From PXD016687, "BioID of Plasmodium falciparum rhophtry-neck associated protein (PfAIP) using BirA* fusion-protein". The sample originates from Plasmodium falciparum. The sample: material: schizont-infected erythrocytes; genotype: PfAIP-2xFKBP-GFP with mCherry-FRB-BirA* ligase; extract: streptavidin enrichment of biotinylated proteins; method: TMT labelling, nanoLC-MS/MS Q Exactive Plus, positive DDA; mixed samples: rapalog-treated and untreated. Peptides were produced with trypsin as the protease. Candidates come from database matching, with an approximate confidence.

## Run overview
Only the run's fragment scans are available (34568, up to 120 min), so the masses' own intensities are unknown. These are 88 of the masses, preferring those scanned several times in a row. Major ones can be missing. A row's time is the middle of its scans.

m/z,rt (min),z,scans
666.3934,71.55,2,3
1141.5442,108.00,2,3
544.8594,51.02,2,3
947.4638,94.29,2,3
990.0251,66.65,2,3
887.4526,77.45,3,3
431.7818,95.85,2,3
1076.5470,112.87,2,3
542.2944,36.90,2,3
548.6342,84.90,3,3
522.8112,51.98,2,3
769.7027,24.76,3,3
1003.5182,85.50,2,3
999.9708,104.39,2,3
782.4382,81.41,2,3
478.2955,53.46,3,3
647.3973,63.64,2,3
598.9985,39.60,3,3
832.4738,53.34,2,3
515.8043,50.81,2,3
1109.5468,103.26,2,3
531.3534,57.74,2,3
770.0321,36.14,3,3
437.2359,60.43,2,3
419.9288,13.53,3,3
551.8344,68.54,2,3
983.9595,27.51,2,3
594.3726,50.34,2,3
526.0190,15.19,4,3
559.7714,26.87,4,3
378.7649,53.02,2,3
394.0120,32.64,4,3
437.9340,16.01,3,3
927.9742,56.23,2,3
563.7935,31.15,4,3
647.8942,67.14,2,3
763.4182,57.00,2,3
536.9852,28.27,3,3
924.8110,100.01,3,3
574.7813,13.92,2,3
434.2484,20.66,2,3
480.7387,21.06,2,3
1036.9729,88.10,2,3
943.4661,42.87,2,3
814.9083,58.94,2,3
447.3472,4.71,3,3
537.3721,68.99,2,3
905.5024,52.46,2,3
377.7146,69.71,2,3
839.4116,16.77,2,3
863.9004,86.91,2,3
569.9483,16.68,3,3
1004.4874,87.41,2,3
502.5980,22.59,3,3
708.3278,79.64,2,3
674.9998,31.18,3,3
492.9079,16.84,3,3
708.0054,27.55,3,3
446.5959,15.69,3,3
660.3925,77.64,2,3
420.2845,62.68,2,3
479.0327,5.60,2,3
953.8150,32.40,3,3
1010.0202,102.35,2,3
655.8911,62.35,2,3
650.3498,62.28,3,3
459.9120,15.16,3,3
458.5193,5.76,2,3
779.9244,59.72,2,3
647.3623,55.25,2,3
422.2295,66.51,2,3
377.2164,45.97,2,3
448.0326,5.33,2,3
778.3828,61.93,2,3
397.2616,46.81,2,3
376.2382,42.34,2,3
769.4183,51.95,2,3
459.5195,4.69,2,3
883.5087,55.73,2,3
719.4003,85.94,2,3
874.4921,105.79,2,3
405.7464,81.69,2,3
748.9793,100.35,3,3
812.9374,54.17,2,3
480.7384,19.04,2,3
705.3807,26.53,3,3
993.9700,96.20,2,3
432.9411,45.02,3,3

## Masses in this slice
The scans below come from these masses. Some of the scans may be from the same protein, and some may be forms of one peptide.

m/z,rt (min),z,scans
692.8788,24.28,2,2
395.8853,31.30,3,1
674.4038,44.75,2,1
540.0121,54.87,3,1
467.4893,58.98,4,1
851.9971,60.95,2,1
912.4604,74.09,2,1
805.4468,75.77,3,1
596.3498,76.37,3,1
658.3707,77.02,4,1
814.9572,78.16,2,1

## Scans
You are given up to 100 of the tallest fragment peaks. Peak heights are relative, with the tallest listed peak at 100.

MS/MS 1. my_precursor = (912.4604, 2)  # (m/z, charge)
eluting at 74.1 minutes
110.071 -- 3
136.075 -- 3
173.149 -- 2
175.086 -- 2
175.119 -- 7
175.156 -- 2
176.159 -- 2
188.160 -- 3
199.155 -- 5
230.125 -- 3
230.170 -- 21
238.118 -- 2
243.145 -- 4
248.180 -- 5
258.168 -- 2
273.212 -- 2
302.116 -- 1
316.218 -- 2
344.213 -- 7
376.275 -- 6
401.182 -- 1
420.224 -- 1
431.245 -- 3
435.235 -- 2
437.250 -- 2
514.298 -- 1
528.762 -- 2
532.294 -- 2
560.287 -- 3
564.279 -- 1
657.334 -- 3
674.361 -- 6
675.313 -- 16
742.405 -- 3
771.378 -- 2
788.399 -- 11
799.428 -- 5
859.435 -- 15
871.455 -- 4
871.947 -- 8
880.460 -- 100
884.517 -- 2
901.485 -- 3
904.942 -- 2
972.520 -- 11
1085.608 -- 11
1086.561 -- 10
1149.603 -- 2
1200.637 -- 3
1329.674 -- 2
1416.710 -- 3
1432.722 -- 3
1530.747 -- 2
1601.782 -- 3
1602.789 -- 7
Marked peaks: 136.075 immonium Y; 175.119 y_1; 230.170 whole tag; 302.116 int. PGM[Oxidation]; 316.218 a_1; 344.213 b_1; 420.224 y_3-NH3; 431.245 b_2; 437.250 y_3; 532.294 a_3; 560.287 b_3; 674.361 y_6-CH4SO; 675.313 b_4; 771.378 b_5-NH3; 788.399 b_5; 859.435 b_6; 880.460 parent-CH4SO^2; 901.485 y_8-CH4SO; 972.520 b_7; 1085.608 y_10-CH4SO; 1086.561 b_8; 1149.603 y_10; 1200.637 y_11-CH4SO; 1329.674 y_12-CH4SO; 1416.710 y_13-CH4SO
Putative IDs:
1. [TMT6plex]-NSEDLAINPGM[Oxidation]YVR: 0.95
2. [TMT6plex]-NSEDLAINP[Oxidation]GMYVR: 0.05

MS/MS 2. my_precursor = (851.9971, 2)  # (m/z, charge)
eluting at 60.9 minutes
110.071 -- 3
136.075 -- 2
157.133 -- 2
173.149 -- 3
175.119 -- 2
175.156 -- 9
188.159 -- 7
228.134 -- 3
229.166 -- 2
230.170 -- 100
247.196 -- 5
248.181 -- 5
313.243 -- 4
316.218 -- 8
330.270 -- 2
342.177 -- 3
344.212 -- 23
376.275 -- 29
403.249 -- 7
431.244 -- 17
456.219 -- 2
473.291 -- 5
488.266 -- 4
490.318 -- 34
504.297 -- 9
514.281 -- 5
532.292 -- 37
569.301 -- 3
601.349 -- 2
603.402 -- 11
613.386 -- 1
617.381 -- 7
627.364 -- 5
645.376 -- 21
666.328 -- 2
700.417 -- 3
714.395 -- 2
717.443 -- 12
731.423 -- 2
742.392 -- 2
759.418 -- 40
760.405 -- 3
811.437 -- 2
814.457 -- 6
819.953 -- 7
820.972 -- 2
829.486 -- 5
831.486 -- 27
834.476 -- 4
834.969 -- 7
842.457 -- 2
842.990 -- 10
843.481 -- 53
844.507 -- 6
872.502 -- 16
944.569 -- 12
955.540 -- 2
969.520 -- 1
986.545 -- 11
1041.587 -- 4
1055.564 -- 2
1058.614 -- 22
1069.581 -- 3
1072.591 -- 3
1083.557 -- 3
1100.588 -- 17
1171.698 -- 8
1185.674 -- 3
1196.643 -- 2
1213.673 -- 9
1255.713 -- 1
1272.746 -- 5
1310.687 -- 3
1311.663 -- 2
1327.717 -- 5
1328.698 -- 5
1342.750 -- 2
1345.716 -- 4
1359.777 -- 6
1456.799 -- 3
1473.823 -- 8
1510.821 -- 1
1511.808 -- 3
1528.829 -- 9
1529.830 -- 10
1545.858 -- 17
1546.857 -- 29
Marked peaks: 228.134 int. IN; 230.170 whole tag; 316.218 a_1; 342.177 int. NIN; 344.212 b_1; 376.275 y_1; 403.249 a_2; 431.244 b_2; 456.219 int. NINN; 473.291 y_2-NH3; 490.318 y_2; 504.297 a_3; 514.281 b_3-H2O; 532.292 b_3; 603.402 y_3; 617.381 a_4; 627.364 b_4-H2O; 645.376 b_4; 700.417 y_4-NH3; 717.443 y_4; 731.423 a_5; 742.392 b_5-NH3; 759.418 b_5; 814.457 y_5-NH3; 831.486 y_5; 842.990 parent-H2O^2; 843.481 parent-NH3^2; 844.507 a_6; 872.502 b_6; 944.569 y_6; 969.520 b_7-NH3; 986.545 b_7; 1041.587 y_7-NH3; 1058.614 y_7; 1072.591 a_8; 1083.557 b_8-NH3; 1100.588 b_8; 1171.698 y_8; 1185.674 a_9; 1196.643 b_9-NH3; 1213.673 b_9; 1255.713 y_9-NH3; 1272.746 y_9; 1310.687 b_10-NH3; 1327.717 b_10; 1342.750 y_10-NH3; 1359.777 y_10
Putative IDs:
1. [TMT6plex]-NSTININNINK[TMT6plex]: 0.99

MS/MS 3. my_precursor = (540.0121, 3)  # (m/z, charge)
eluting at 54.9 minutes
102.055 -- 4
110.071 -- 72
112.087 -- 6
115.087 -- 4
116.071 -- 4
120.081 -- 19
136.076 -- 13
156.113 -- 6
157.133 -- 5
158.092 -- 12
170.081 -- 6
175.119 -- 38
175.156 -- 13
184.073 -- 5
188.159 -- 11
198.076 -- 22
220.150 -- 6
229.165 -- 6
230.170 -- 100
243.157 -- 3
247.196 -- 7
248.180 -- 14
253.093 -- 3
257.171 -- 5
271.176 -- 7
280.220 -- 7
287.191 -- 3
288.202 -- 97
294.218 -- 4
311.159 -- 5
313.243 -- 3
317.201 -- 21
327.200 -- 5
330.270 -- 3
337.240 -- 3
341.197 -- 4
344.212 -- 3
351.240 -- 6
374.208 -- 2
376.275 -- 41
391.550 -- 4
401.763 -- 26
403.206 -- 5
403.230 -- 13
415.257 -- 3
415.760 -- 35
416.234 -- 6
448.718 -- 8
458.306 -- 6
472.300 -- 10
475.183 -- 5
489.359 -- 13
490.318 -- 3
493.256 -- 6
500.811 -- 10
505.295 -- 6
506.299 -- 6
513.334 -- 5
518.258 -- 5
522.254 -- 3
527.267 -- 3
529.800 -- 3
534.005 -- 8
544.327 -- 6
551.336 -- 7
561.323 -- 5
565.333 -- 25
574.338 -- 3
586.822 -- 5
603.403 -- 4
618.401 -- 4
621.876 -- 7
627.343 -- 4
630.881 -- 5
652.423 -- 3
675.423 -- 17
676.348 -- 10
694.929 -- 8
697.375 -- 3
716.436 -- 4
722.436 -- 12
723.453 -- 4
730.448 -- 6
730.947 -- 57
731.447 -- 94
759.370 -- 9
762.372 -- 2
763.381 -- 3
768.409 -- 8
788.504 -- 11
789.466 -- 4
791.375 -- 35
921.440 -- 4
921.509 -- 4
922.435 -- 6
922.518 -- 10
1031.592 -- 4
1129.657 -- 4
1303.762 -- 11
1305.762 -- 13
Marked peaks: 102.055 immonium E; 230.170 whole tag; 294.218 b_1^2; 351.240 b_2^2; 376.275 y_1; 415.760 b_3^2; 472.300 b_4^2; 489.359 y_2; 500.811 b_5^2; 534.005 parent-H2O^3; 565.333 b_6^2; 618.401 y_3; 621.876 b_7^2; 675.423 y_4; 788.504 y_5; 1031.592 y_7; 1129.657 b_6
Putative IDs:
1. [TMT6plex]-K[TMT6plex]NELGELK[TMT6plex]: 0.99

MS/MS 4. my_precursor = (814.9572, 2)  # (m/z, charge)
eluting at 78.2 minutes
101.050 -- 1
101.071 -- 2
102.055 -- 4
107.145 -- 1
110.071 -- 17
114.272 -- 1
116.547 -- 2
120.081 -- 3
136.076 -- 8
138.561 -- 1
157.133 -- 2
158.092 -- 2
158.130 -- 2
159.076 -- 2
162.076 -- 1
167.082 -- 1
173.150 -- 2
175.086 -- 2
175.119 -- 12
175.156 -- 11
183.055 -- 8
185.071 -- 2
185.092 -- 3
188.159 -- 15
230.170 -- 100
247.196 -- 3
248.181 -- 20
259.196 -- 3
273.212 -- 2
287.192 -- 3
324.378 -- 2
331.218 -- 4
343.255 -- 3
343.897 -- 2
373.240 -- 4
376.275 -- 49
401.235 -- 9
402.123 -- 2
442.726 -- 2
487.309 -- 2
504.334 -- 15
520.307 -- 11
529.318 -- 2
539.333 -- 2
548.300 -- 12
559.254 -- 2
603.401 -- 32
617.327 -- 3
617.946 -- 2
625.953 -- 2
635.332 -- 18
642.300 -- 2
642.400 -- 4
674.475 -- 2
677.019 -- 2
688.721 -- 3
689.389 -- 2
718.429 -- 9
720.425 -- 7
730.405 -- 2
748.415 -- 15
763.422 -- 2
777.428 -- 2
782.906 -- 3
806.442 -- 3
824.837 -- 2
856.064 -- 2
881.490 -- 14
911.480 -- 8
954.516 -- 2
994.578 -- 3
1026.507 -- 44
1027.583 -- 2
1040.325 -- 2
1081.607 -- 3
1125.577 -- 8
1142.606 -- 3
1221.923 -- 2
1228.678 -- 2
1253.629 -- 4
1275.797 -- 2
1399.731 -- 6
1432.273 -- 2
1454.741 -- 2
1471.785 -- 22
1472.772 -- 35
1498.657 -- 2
Marked peaks: 101.071 immonium Q; 120.081 immonium F; 136.076 immonium Y; 230.170 whole tag; 259.196 a_1; 287.192 b_1; 373.240 a_2; 376.275 y_1; 401.235 b_2; 487.309 y_2-NH3; 504.334 y_2; 520.307 a_3; 548.300 b_3; 603.401 y_3; 617.327 b_4-H2O; 635.332 b_4; 718.429 y_4; 720.425 a_5; 730.405 b_5-H2O; 748.415 b_5; 806.442 parent-NH3^2; 881.490 y_5; 911.480 b_6; 994.578 y_6; 1026.507 b_7; 1081.607 y_7; 1125.577 b_8; 1228.678 y_8; 1253.629 b_9
Putative IDs:
1. [TMT6plex]-GNFSIYDVQK[TMT6plex]: 0.99

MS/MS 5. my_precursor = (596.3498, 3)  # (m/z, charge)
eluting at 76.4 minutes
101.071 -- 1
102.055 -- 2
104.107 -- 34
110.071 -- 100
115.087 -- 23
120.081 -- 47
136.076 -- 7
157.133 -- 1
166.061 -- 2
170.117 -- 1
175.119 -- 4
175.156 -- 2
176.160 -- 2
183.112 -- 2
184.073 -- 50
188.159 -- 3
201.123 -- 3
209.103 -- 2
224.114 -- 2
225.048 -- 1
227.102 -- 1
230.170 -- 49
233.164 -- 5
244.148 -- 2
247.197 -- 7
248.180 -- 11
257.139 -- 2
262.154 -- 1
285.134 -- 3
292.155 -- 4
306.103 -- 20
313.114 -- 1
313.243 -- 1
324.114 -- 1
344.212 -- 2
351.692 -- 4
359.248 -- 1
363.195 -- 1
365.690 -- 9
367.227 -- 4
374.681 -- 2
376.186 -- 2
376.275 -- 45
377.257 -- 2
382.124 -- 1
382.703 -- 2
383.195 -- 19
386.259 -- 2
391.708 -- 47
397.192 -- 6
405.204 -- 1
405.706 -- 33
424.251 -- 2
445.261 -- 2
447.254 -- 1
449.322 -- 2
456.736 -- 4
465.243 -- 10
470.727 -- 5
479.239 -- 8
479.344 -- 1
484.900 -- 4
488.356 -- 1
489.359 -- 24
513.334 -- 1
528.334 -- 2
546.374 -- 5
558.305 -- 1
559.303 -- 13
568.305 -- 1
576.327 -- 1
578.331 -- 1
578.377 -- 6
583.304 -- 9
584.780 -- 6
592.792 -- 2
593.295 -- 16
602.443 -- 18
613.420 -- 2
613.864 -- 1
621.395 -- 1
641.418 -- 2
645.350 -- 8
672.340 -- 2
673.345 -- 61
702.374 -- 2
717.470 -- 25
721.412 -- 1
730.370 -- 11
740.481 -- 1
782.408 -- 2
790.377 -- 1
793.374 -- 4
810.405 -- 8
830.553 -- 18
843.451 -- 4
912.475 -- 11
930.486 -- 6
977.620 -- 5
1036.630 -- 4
Marked peaks: 110.071 immonium H; 120.081 immonium F; 230.170 whole tag; 257.139 int. HF-CO; 285.134 int. HF; 344.212 b_1; 359.248 y_1-NH3; 376.186 int. FID; 376.275 y_1; 397.192 b_5-NH3^2; 405.706 b_5^2; 445.261 b_2; 470.727 b_6-NH3^2; 479.239 b_6^2; 489.359 y_2; 559.303 b_3; 584.780 b_8-NH3^2; 593.295 b_8^2; 602.443 y_3; 645.350 a_4; 673.345 b_4; 717.470 y_4; 782.408 a_5; 793.374 b_5-NH3; 810.405 b_5; 830.553 y_5; 977.620 y_6
Putative IDs:
1. [TMT6plex]-NTNNHFIDIIK[TMT6plex]: 0.99

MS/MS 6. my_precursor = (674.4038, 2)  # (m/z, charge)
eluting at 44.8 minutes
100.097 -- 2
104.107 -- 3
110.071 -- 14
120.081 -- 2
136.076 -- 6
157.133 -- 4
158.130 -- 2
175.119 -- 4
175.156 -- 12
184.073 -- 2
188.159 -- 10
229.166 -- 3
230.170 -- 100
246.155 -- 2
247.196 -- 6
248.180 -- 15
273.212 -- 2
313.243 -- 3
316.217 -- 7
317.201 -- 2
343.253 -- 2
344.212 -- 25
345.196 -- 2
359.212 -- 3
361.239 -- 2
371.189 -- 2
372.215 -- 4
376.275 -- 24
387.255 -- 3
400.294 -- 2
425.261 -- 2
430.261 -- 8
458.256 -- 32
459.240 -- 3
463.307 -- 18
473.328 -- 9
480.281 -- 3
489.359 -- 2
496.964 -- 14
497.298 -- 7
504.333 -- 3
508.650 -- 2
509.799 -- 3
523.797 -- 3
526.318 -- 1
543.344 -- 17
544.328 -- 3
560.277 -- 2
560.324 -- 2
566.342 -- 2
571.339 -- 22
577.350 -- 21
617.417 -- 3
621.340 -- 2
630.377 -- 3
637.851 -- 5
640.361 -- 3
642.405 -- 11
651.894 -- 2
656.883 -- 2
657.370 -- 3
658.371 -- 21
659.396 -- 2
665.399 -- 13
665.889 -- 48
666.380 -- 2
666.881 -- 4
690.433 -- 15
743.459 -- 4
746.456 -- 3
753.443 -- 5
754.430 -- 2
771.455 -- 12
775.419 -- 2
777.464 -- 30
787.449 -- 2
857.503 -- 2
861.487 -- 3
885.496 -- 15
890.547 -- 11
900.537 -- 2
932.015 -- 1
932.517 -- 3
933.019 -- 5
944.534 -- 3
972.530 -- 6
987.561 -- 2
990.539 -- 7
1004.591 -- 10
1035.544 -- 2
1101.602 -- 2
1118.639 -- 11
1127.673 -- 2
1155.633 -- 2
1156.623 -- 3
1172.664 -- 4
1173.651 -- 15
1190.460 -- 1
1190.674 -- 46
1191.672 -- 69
Marked peaks: 230.170 whole tag; 316.217 a_1; 344.212 b_1; 376.275 y_1; 430.261 a_2; 458.256 b_2; 463.307 y_2; 543.344 a_3; 560.324 y_3-NH3; 571.339 b_3; 577.350 y_3; 630.377 a_4; 640.361 b_4-H2O; 658.371 b_4; 665.399 parent-H2O^2; 665.889 parent-NH3^2; 690.433 y_4; 743.459 a_5; 753.443 b_5-H2O; 754.430 b_5-NH3; 771.455 b_5; 777.464 y_5; 857.503 a_6; 885.496 b_6; 890.547 y_6; 944.534 a_7; 972.530 b_7; 987.561 y_7-NH3; 1004.591 y_7
Putative IDs:
1. [TMT6plex]-NNLSLNSK[TMT6plex]: 0.98

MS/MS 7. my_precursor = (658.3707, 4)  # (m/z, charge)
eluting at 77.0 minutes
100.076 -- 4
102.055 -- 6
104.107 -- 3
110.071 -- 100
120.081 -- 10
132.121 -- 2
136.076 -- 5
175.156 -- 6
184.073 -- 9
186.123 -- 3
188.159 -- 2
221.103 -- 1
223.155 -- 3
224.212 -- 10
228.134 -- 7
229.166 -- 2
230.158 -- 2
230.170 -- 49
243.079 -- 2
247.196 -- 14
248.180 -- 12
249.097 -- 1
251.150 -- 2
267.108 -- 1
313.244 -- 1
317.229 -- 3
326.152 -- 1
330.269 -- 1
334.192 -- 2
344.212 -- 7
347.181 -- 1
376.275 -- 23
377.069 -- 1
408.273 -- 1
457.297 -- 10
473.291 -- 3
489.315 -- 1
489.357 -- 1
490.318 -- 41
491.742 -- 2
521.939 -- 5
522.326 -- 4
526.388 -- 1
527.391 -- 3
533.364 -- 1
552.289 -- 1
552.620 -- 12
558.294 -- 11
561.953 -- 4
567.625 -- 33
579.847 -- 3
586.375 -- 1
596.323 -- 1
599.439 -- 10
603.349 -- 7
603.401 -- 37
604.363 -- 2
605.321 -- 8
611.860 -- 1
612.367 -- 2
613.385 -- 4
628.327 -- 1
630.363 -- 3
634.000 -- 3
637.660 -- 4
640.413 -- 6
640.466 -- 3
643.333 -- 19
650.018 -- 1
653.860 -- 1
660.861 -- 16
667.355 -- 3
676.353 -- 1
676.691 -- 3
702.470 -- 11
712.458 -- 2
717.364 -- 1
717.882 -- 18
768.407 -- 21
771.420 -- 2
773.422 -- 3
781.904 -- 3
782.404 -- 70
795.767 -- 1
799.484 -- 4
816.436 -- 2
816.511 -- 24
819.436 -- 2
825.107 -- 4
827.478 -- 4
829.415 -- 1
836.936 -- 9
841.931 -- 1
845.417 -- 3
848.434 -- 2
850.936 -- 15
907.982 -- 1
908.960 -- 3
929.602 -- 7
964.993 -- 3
Marked peaks: 102.055 immonium E; 110.071 immonium H; 120.081 immonium F; 223.155 int. HI-CO; 228.134 int. IN; 230.170 whole tag; 249.097 int. EH-H2O; 251.150 int. HI; 267.108 int. EH; 344.212 b_1; 376.275 y_1; 457.297 b_2; 473.291 y_2-NH3; 490.318 y_2; 567.625 b_10^3; 586.375 y_3-NH3; 603.349 b_6^2; 603.401 y_3; 604.363 b_3; 605.321 b_11^3; 643.333 b_12^3; 653.860 parent-NH3^4; 660.861 b_7^2; 676.353 b_13^3; 676.691 b_13^3 isotope; 702.470 y_4; 717.364 int. DEK[TMT6plex]D; 717.882 b_8^2; 782.404 b_9^2; 799.484 y_5-NH3; 816.511 y_5; 841.931 b_10-H2O^2; 848.434 b_5; 850.936 b_10^2; 929.602 y_6
Putative IDs:
1. [TMT6plex]-NIFDEK[TMT6plex]DNEHINVINK[TMT6plex] picked at isotope +1: 0.99

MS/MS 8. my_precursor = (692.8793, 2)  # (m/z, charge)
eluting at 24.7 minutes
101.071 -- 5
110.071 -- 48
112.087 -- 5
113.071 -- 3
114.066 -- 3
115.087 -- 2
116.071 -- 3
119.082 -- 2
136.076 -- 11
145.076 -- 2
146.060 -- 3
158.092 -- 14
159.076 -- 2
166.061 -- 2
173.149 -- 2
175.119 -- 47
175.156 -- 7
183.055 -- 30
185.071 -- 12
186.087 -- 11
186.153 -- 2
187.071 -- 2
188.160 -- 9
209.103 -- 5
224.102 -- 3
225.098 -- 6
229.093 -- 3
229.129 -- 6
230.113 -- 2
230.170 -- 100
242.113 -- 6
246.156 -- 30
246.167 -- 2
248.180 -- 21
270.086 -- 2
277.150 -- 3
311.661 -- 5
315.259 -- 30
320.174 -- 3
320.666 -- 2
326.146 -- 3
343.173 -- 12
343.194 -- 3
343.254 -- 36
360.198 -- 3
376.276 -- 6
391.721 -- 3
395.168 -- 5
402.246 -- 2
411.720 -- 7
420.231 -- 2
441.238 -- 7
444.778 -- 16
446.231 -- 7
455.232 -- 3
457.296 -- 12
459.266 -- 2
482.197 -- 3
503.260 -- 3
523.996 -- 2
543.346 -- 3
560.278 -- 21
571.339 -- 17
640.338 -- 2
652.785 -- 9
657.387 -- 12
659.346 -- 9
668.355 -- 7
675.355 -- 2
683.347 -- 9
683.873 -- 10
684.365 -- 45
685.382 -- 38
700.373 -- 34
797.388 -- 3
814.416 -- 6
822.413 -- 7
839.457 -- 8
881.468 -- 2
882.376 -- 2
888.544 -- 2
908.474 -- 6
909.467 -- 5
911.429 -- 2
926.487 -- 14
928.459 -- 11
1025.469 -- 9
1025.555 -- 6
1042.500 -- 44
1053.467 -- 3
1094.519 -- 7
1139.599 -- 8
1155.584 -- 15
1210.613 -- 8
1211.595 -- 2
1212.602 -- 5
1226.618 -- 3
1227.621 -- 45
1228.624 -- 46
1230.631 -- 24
Marked peaks: 112.087 immonium R-NH3; 158.092 y_1-NH3; 175.119 y_1; 186.087 int. NA; 224.102 int. PGS-H2O; 229.093 int. NN; 229.129 y_2-NH3; 230.170 whole tag; 242.113 int. PGS; 246.156 y_2; 315.259 a_1; 326.146 int. NNP; 343.173 y_3-NH3; 343.254 b_1; 360.198 y_3; 457.296 b_2; 459.266 y_4; 543.346 a_3; 571.339 b_3; 657.387 a_4; 668.355 b_4-NH3; 683.347 y_7-NH3; 683.873 parent-H2O^2; 684.365 parent-NH3^2; 685.382 b_4; 700.373 y_7; 797.388 y_8-NH3; 814.416 y_8; 839.457 b_6; 908.474 b_7-H2O; 909.467 b_7-NH3; 911.429 y_9-NH3; 926.487 b_7; 928.459 y_9; 1025.469 y_10-NH3; 1025.555 b_8; 1042.500 y_10; 1139.599 b_9
Putative IDs:
1. [TMT6plex]-INNNPGSVNAR: 0.99

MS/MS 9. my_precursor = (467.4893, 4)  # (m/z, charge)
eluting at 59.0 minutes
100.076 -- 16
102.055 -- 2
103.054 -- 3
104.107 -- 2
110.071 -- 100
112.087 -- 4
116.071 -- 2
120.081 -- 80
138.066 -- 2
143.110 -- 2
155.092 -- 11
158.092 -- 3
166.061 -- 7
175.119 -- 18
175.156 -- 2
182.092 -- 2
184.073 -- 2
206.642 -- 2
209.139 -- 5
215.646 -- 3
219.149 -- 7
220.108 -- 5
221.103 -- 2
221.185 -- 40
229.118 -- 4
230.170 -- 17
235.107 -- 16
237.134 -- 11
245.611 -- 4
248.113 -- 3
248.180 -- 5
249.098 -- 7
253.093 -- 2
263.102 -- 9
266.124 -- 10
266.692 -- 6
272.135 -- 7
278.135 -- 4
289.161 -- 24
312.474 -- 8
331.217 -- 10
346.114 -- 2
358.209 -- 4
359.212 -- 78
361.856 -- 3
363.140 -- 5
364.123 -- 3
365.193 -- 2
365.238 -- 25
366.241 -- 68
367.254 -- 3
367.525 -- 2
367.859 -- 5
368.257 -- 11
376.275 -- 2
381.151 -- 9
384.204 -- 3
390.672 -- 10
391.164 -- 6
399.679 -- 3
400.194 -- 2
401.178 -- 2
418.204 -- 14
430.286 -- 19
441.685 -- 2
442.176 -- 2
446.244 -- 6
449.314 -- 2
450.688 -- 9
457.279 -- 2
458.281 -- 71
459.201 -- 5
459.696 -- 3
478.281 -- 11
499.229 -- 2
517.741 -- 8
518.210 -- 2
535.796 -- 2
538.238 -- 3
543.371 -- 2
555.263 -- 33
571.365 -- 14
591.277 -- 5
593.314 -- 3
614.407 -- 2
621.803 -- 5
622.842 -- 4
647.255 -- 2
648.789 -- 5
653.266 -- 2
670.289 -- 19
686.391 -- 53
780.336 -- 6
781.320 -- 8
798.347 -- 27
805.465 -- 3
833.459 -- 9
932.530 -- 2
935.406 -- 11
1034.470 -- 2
Marked peaks: 102.055 immonium E; 110.071 immonium H; 112.087 immonium R-NH3; 120.081 immonium F; 158.092 y_1-NH3; 175.119 y_1; 209.139 int. VH-CO; 229.118 int. LD; 230.170 whole tag; 235.107 int. DF-CO; 237.134 int. VH; 253.093 int. DH; 263.102 int. DF; 266.124 int. HQ; 272.135 y_2-NH3; 278.135 y_4^2; 289.161 y_2; 312.474 y_7^3; 331.217 a_1; 359.212 b_1; 365.193 int. VHQ; 381.151 int. HQD; 384.204 int. FVH; 390.672 y_6-H2O^2; 391.164 y_6-NH3^2; 399.679 y_6^2; 400.194 y_3-H2O; 401.178 y_3-NH3; 418.204 y_3; 430.286 a_2; 458.281 b_2; 459.201 y_7-H2O^2; 459.696 y_7-NH3^2; 499.229 int. DFVH; 517.741 y_8^2; 518.210 int. HQDH; 538.238 y_4-NH3; 543.371 a_3; 555.263 y_4; 571.365 b_3; 591.277 y_9^2; 648.789 y_10^2; 653.266 y_5-NH3; 670.289 y_5; 686.391 b_4; 780.336 y_6-H2O; 781.320 y_6-NH3; 798.347 y_6; 805.465 a_5; 833.459 b_5; 932.530 b_6; 935.406 y_7; 1034.470 y_8
Putative IDs:
1. [TMT6plex]-EVLDFVHQDHENR: 0.99

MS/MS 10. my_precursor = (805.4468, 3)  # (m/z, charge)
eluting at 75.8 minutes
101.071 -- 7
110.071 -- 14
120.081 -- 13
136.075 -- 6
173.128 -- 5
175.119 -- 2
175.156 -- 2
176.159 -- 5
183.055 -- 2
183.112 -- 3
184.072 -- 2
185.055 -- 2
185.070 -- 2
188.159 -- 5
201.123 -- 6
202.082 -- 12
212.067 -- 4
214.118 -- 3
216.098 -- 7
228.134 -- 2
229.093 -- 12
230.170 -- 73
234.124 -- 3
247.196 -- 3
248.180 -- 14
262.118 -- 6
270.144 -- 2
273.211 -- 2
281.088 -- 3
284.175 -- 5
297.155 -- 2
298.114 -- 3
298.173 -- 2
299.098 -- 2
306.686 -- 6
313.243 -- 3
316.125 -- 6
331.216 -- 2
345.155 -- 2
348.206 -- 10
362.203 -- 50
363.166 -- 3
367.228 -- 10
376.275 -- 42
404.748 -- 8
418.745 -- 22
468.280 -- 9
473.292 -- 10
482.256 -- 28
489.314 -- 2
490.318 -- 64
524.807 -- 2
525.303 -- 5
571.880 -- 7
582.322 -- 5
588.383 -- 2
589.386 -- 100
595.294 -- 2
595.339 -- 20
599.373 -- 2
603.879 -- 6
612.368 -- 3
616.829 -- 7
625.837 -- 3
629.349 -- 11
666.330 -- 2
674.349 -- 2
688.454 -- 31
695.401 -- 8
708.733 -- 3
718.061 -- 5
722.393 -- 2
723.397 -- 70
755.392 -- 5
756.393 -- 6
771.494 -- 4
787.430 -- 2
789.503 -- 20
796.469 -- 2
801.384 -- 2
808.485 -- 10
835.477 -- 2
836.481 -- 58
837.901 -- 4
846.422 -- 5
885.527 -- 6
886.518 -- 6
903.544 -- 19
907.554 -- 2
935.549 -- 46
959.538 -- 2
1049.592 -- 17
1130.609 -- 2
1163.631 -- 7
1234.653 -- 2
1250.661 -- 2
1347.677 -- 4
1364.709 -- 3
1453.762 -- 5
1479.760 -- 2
Marked peaks: 101.071 immonium Q; 110.071 immonium H; 120.081 immonium F; 173.128 int. TV-CO; 183.112 int. TV-H2O; 184.072 int. NS-H2O; 201.123 int. TV; 202.082 int. NS; 214.118 int. VN; 216.098 int. NT; 229.093 int. NN; 230.170 whole tag; 234.124 int. NF-CO; 262.118 int. NF; 298.114 int. NNS-H2O; 298.173 b_3^2; 316.125 int. NNS; 345.155 int. FNT-H2O; 362.203 b_4^2; 363.166 int. FNT; 367.228 b_1; 376.275 y_1; 418.745 b_5^2; 468.280 b_6^2; 473.292 y_2-NH3; 482.256 b_2; 490.318 y_2; 525.303 b_7^2; 582.322 b_8^2; 589.386 y_3; 595.339 b_3; 616.829 b_9-H2O^2; 625.837 b_9^2; 674.349 b_10-NH3^2; 688.454 y_4; 695.401 a_4; 723.397 b_4; 756.393 b_11^2; 771.494 y_5-H2O; 789.503 y_5; 808.485 a_5; 836.481 b_5; 885.527 y_6-H2O; 886.518 y_6-NH3; 903.544 y_6; 907.554 a_6; 935.549 b_6; 1049.592 b_7; 1163.631 b_8; 1234.653 y_9-NH3; 1250.661 b_9; 1347.677 b_10-NH3; 1364.709 b_10; 1479.760 y_11
Putative IDs:
1. [TMT6plex]-HDLQIVNNSNFNTVVNK[TMT6plex]: 0.99

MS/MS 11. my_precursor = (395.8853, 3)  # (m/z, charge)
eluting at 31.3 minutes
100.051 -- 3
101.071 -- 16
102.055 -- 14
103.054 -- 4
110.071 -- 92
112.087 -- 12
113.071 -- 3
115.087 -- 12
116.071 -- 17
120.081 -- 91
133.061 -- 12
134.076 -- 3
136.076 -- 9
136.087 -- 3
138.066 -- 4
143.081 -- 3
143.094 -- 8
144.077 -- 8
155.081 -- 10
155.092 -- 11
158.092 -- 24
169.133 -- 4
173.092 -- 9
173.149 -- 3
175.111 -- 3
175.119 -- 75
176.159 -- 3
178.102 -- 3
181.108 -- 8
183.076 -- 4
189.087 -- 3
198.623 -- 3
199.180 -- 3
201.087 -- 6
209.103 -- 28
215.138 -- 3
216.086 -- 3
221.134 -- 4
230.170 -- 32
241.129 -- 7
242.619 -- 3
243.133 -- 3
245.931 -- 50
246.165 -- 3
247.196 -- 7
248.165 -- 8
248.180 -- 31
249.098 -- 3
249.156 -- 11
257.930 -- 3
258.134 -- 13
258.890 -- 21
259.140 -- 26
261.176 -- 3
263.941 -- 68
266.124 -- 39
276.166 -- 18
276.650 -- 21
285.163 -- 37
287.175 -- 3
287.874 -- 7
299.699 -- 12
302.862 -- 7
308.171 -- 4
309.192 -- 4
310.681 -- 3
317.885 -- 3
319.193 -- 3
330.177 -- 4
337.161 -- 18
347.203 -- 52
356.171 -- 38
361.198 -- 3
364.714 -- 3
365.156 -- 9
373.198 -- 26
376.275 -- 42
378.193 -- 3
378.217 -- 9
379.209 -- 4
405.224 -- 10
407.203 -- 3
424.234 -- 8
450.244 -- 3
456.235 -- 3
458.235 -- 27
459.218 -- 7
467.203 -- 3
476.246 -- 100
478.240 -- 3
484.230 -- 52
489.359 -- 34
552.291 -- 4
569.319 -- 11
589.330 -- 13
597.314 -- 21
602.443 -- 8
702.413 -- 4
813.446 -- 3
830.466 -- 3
Marked peaks: 101.071 immonium Q; 102.055 immonium E; 110.071 immonium H; 112.087 immonium R-NH3; 120.081 immonium F; 155.081 int. AT-H2O; 158.092 y_1-NH3; 173.092 int. AT; 175.119 y_1; 181.108 int. AH-CO; 183.076 int. EA-H2O; 201.087 int. EA; 209.103 int. AH; 215.138 int. IE-CO; 242.619 b_4^2; 243.133 int. IE; 259.140 y_2-NH3; 266.124 int. HQ; 276.166 y_2; 330.177 y_3-NH3; 337.161 int. AHQ; 347.203 y_3; 356.171 b_3; 379.209 int. HQL; 450.244 int. AHQL; 456.235 a_4; 458.235 y_4-H2O; 459.218 y_4-NH3; 467.203 b_4-NH3; 476.246 y_4; 484.230 b_4; 569.319 a_5; 589.330 y_5; 597.314 b_5; 702.413 y_6; 813.446 y_7-NH3; 830.466 y_7
Putative IDs:
1. FAHQLIEATR: 0.99

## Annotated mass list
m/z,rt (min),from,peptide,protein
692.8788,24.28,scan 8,[TMT6plex]-INNNPGSVNAR,Transcription factor with AP2 domain(S) (O96201)
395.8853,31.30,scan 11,FAHQLIEATR,"Esterase, putative (Q8I4R0)"
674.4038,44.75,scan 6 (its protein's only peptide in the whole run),[TMT6plex]-NNLSLNSK[TMT6plex],"Eukaryotic translation initiation factor 4E, putative (B9ZSJ0) (rests on one peptide)"
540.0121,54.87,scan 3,[TMT6plex]-K[TMT6plex]NELGELK[TMT6plex],CDPK1
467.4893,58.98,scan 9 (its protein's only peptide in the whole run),[TMT6plex]-EVLDFVHQDHENR,"Translocation protein SEC63, putative (Q8IEC8) (rests on one peptide)"
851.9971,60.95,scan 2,[TMT6plex]-NSTININNINK[TMT6plex],Transcription factor with AP2 domain(S) (O96201)
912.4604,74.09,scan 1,[TMT6plex]-NSEDLAINPGM[Oxidation]YVR (site uncertain),CDPK1
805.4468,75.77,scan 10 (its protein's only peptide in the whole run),[TMT6plex]-HDLQIVNNSNFNTVVNK[TMT6plex],Thioredoxin-like mero protein (Q8IIV8) (rests on one peptide)
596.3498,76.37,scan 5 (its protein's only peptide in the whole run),[TMT6plex]-NTNNHFIDIIK[TMT6plex],N-alpha-acetyltransferase 40 (Q8IE83) (rests on one peptide)
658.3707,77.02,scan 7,[TMT6plex]-NIFDEK[TMT6plex]DNEHINVINK[TMT6plex] picked at isotope +1,Kinesin-5 (O77382)
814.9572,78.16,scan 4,[TMT6plex]-GNFSIYDVQK[TMT6plex],"Lysine-specific histone demethylase 1, putative (Q8I5T5)"

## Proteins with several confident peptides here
- Scans 1 and 3: 2 peptides of Calcium-dependent protein kinase 1 (CDPK1, P62344). These scans cover residues 33-46 and 408-415 of its 524 residues.
- Scans 2 and 8: 2 peptides of Transcription factor with AP2 domain(S) (PF3D7_0212100, O96201). These scans cover residues 503-513 and 621-631 of its 1844 residues.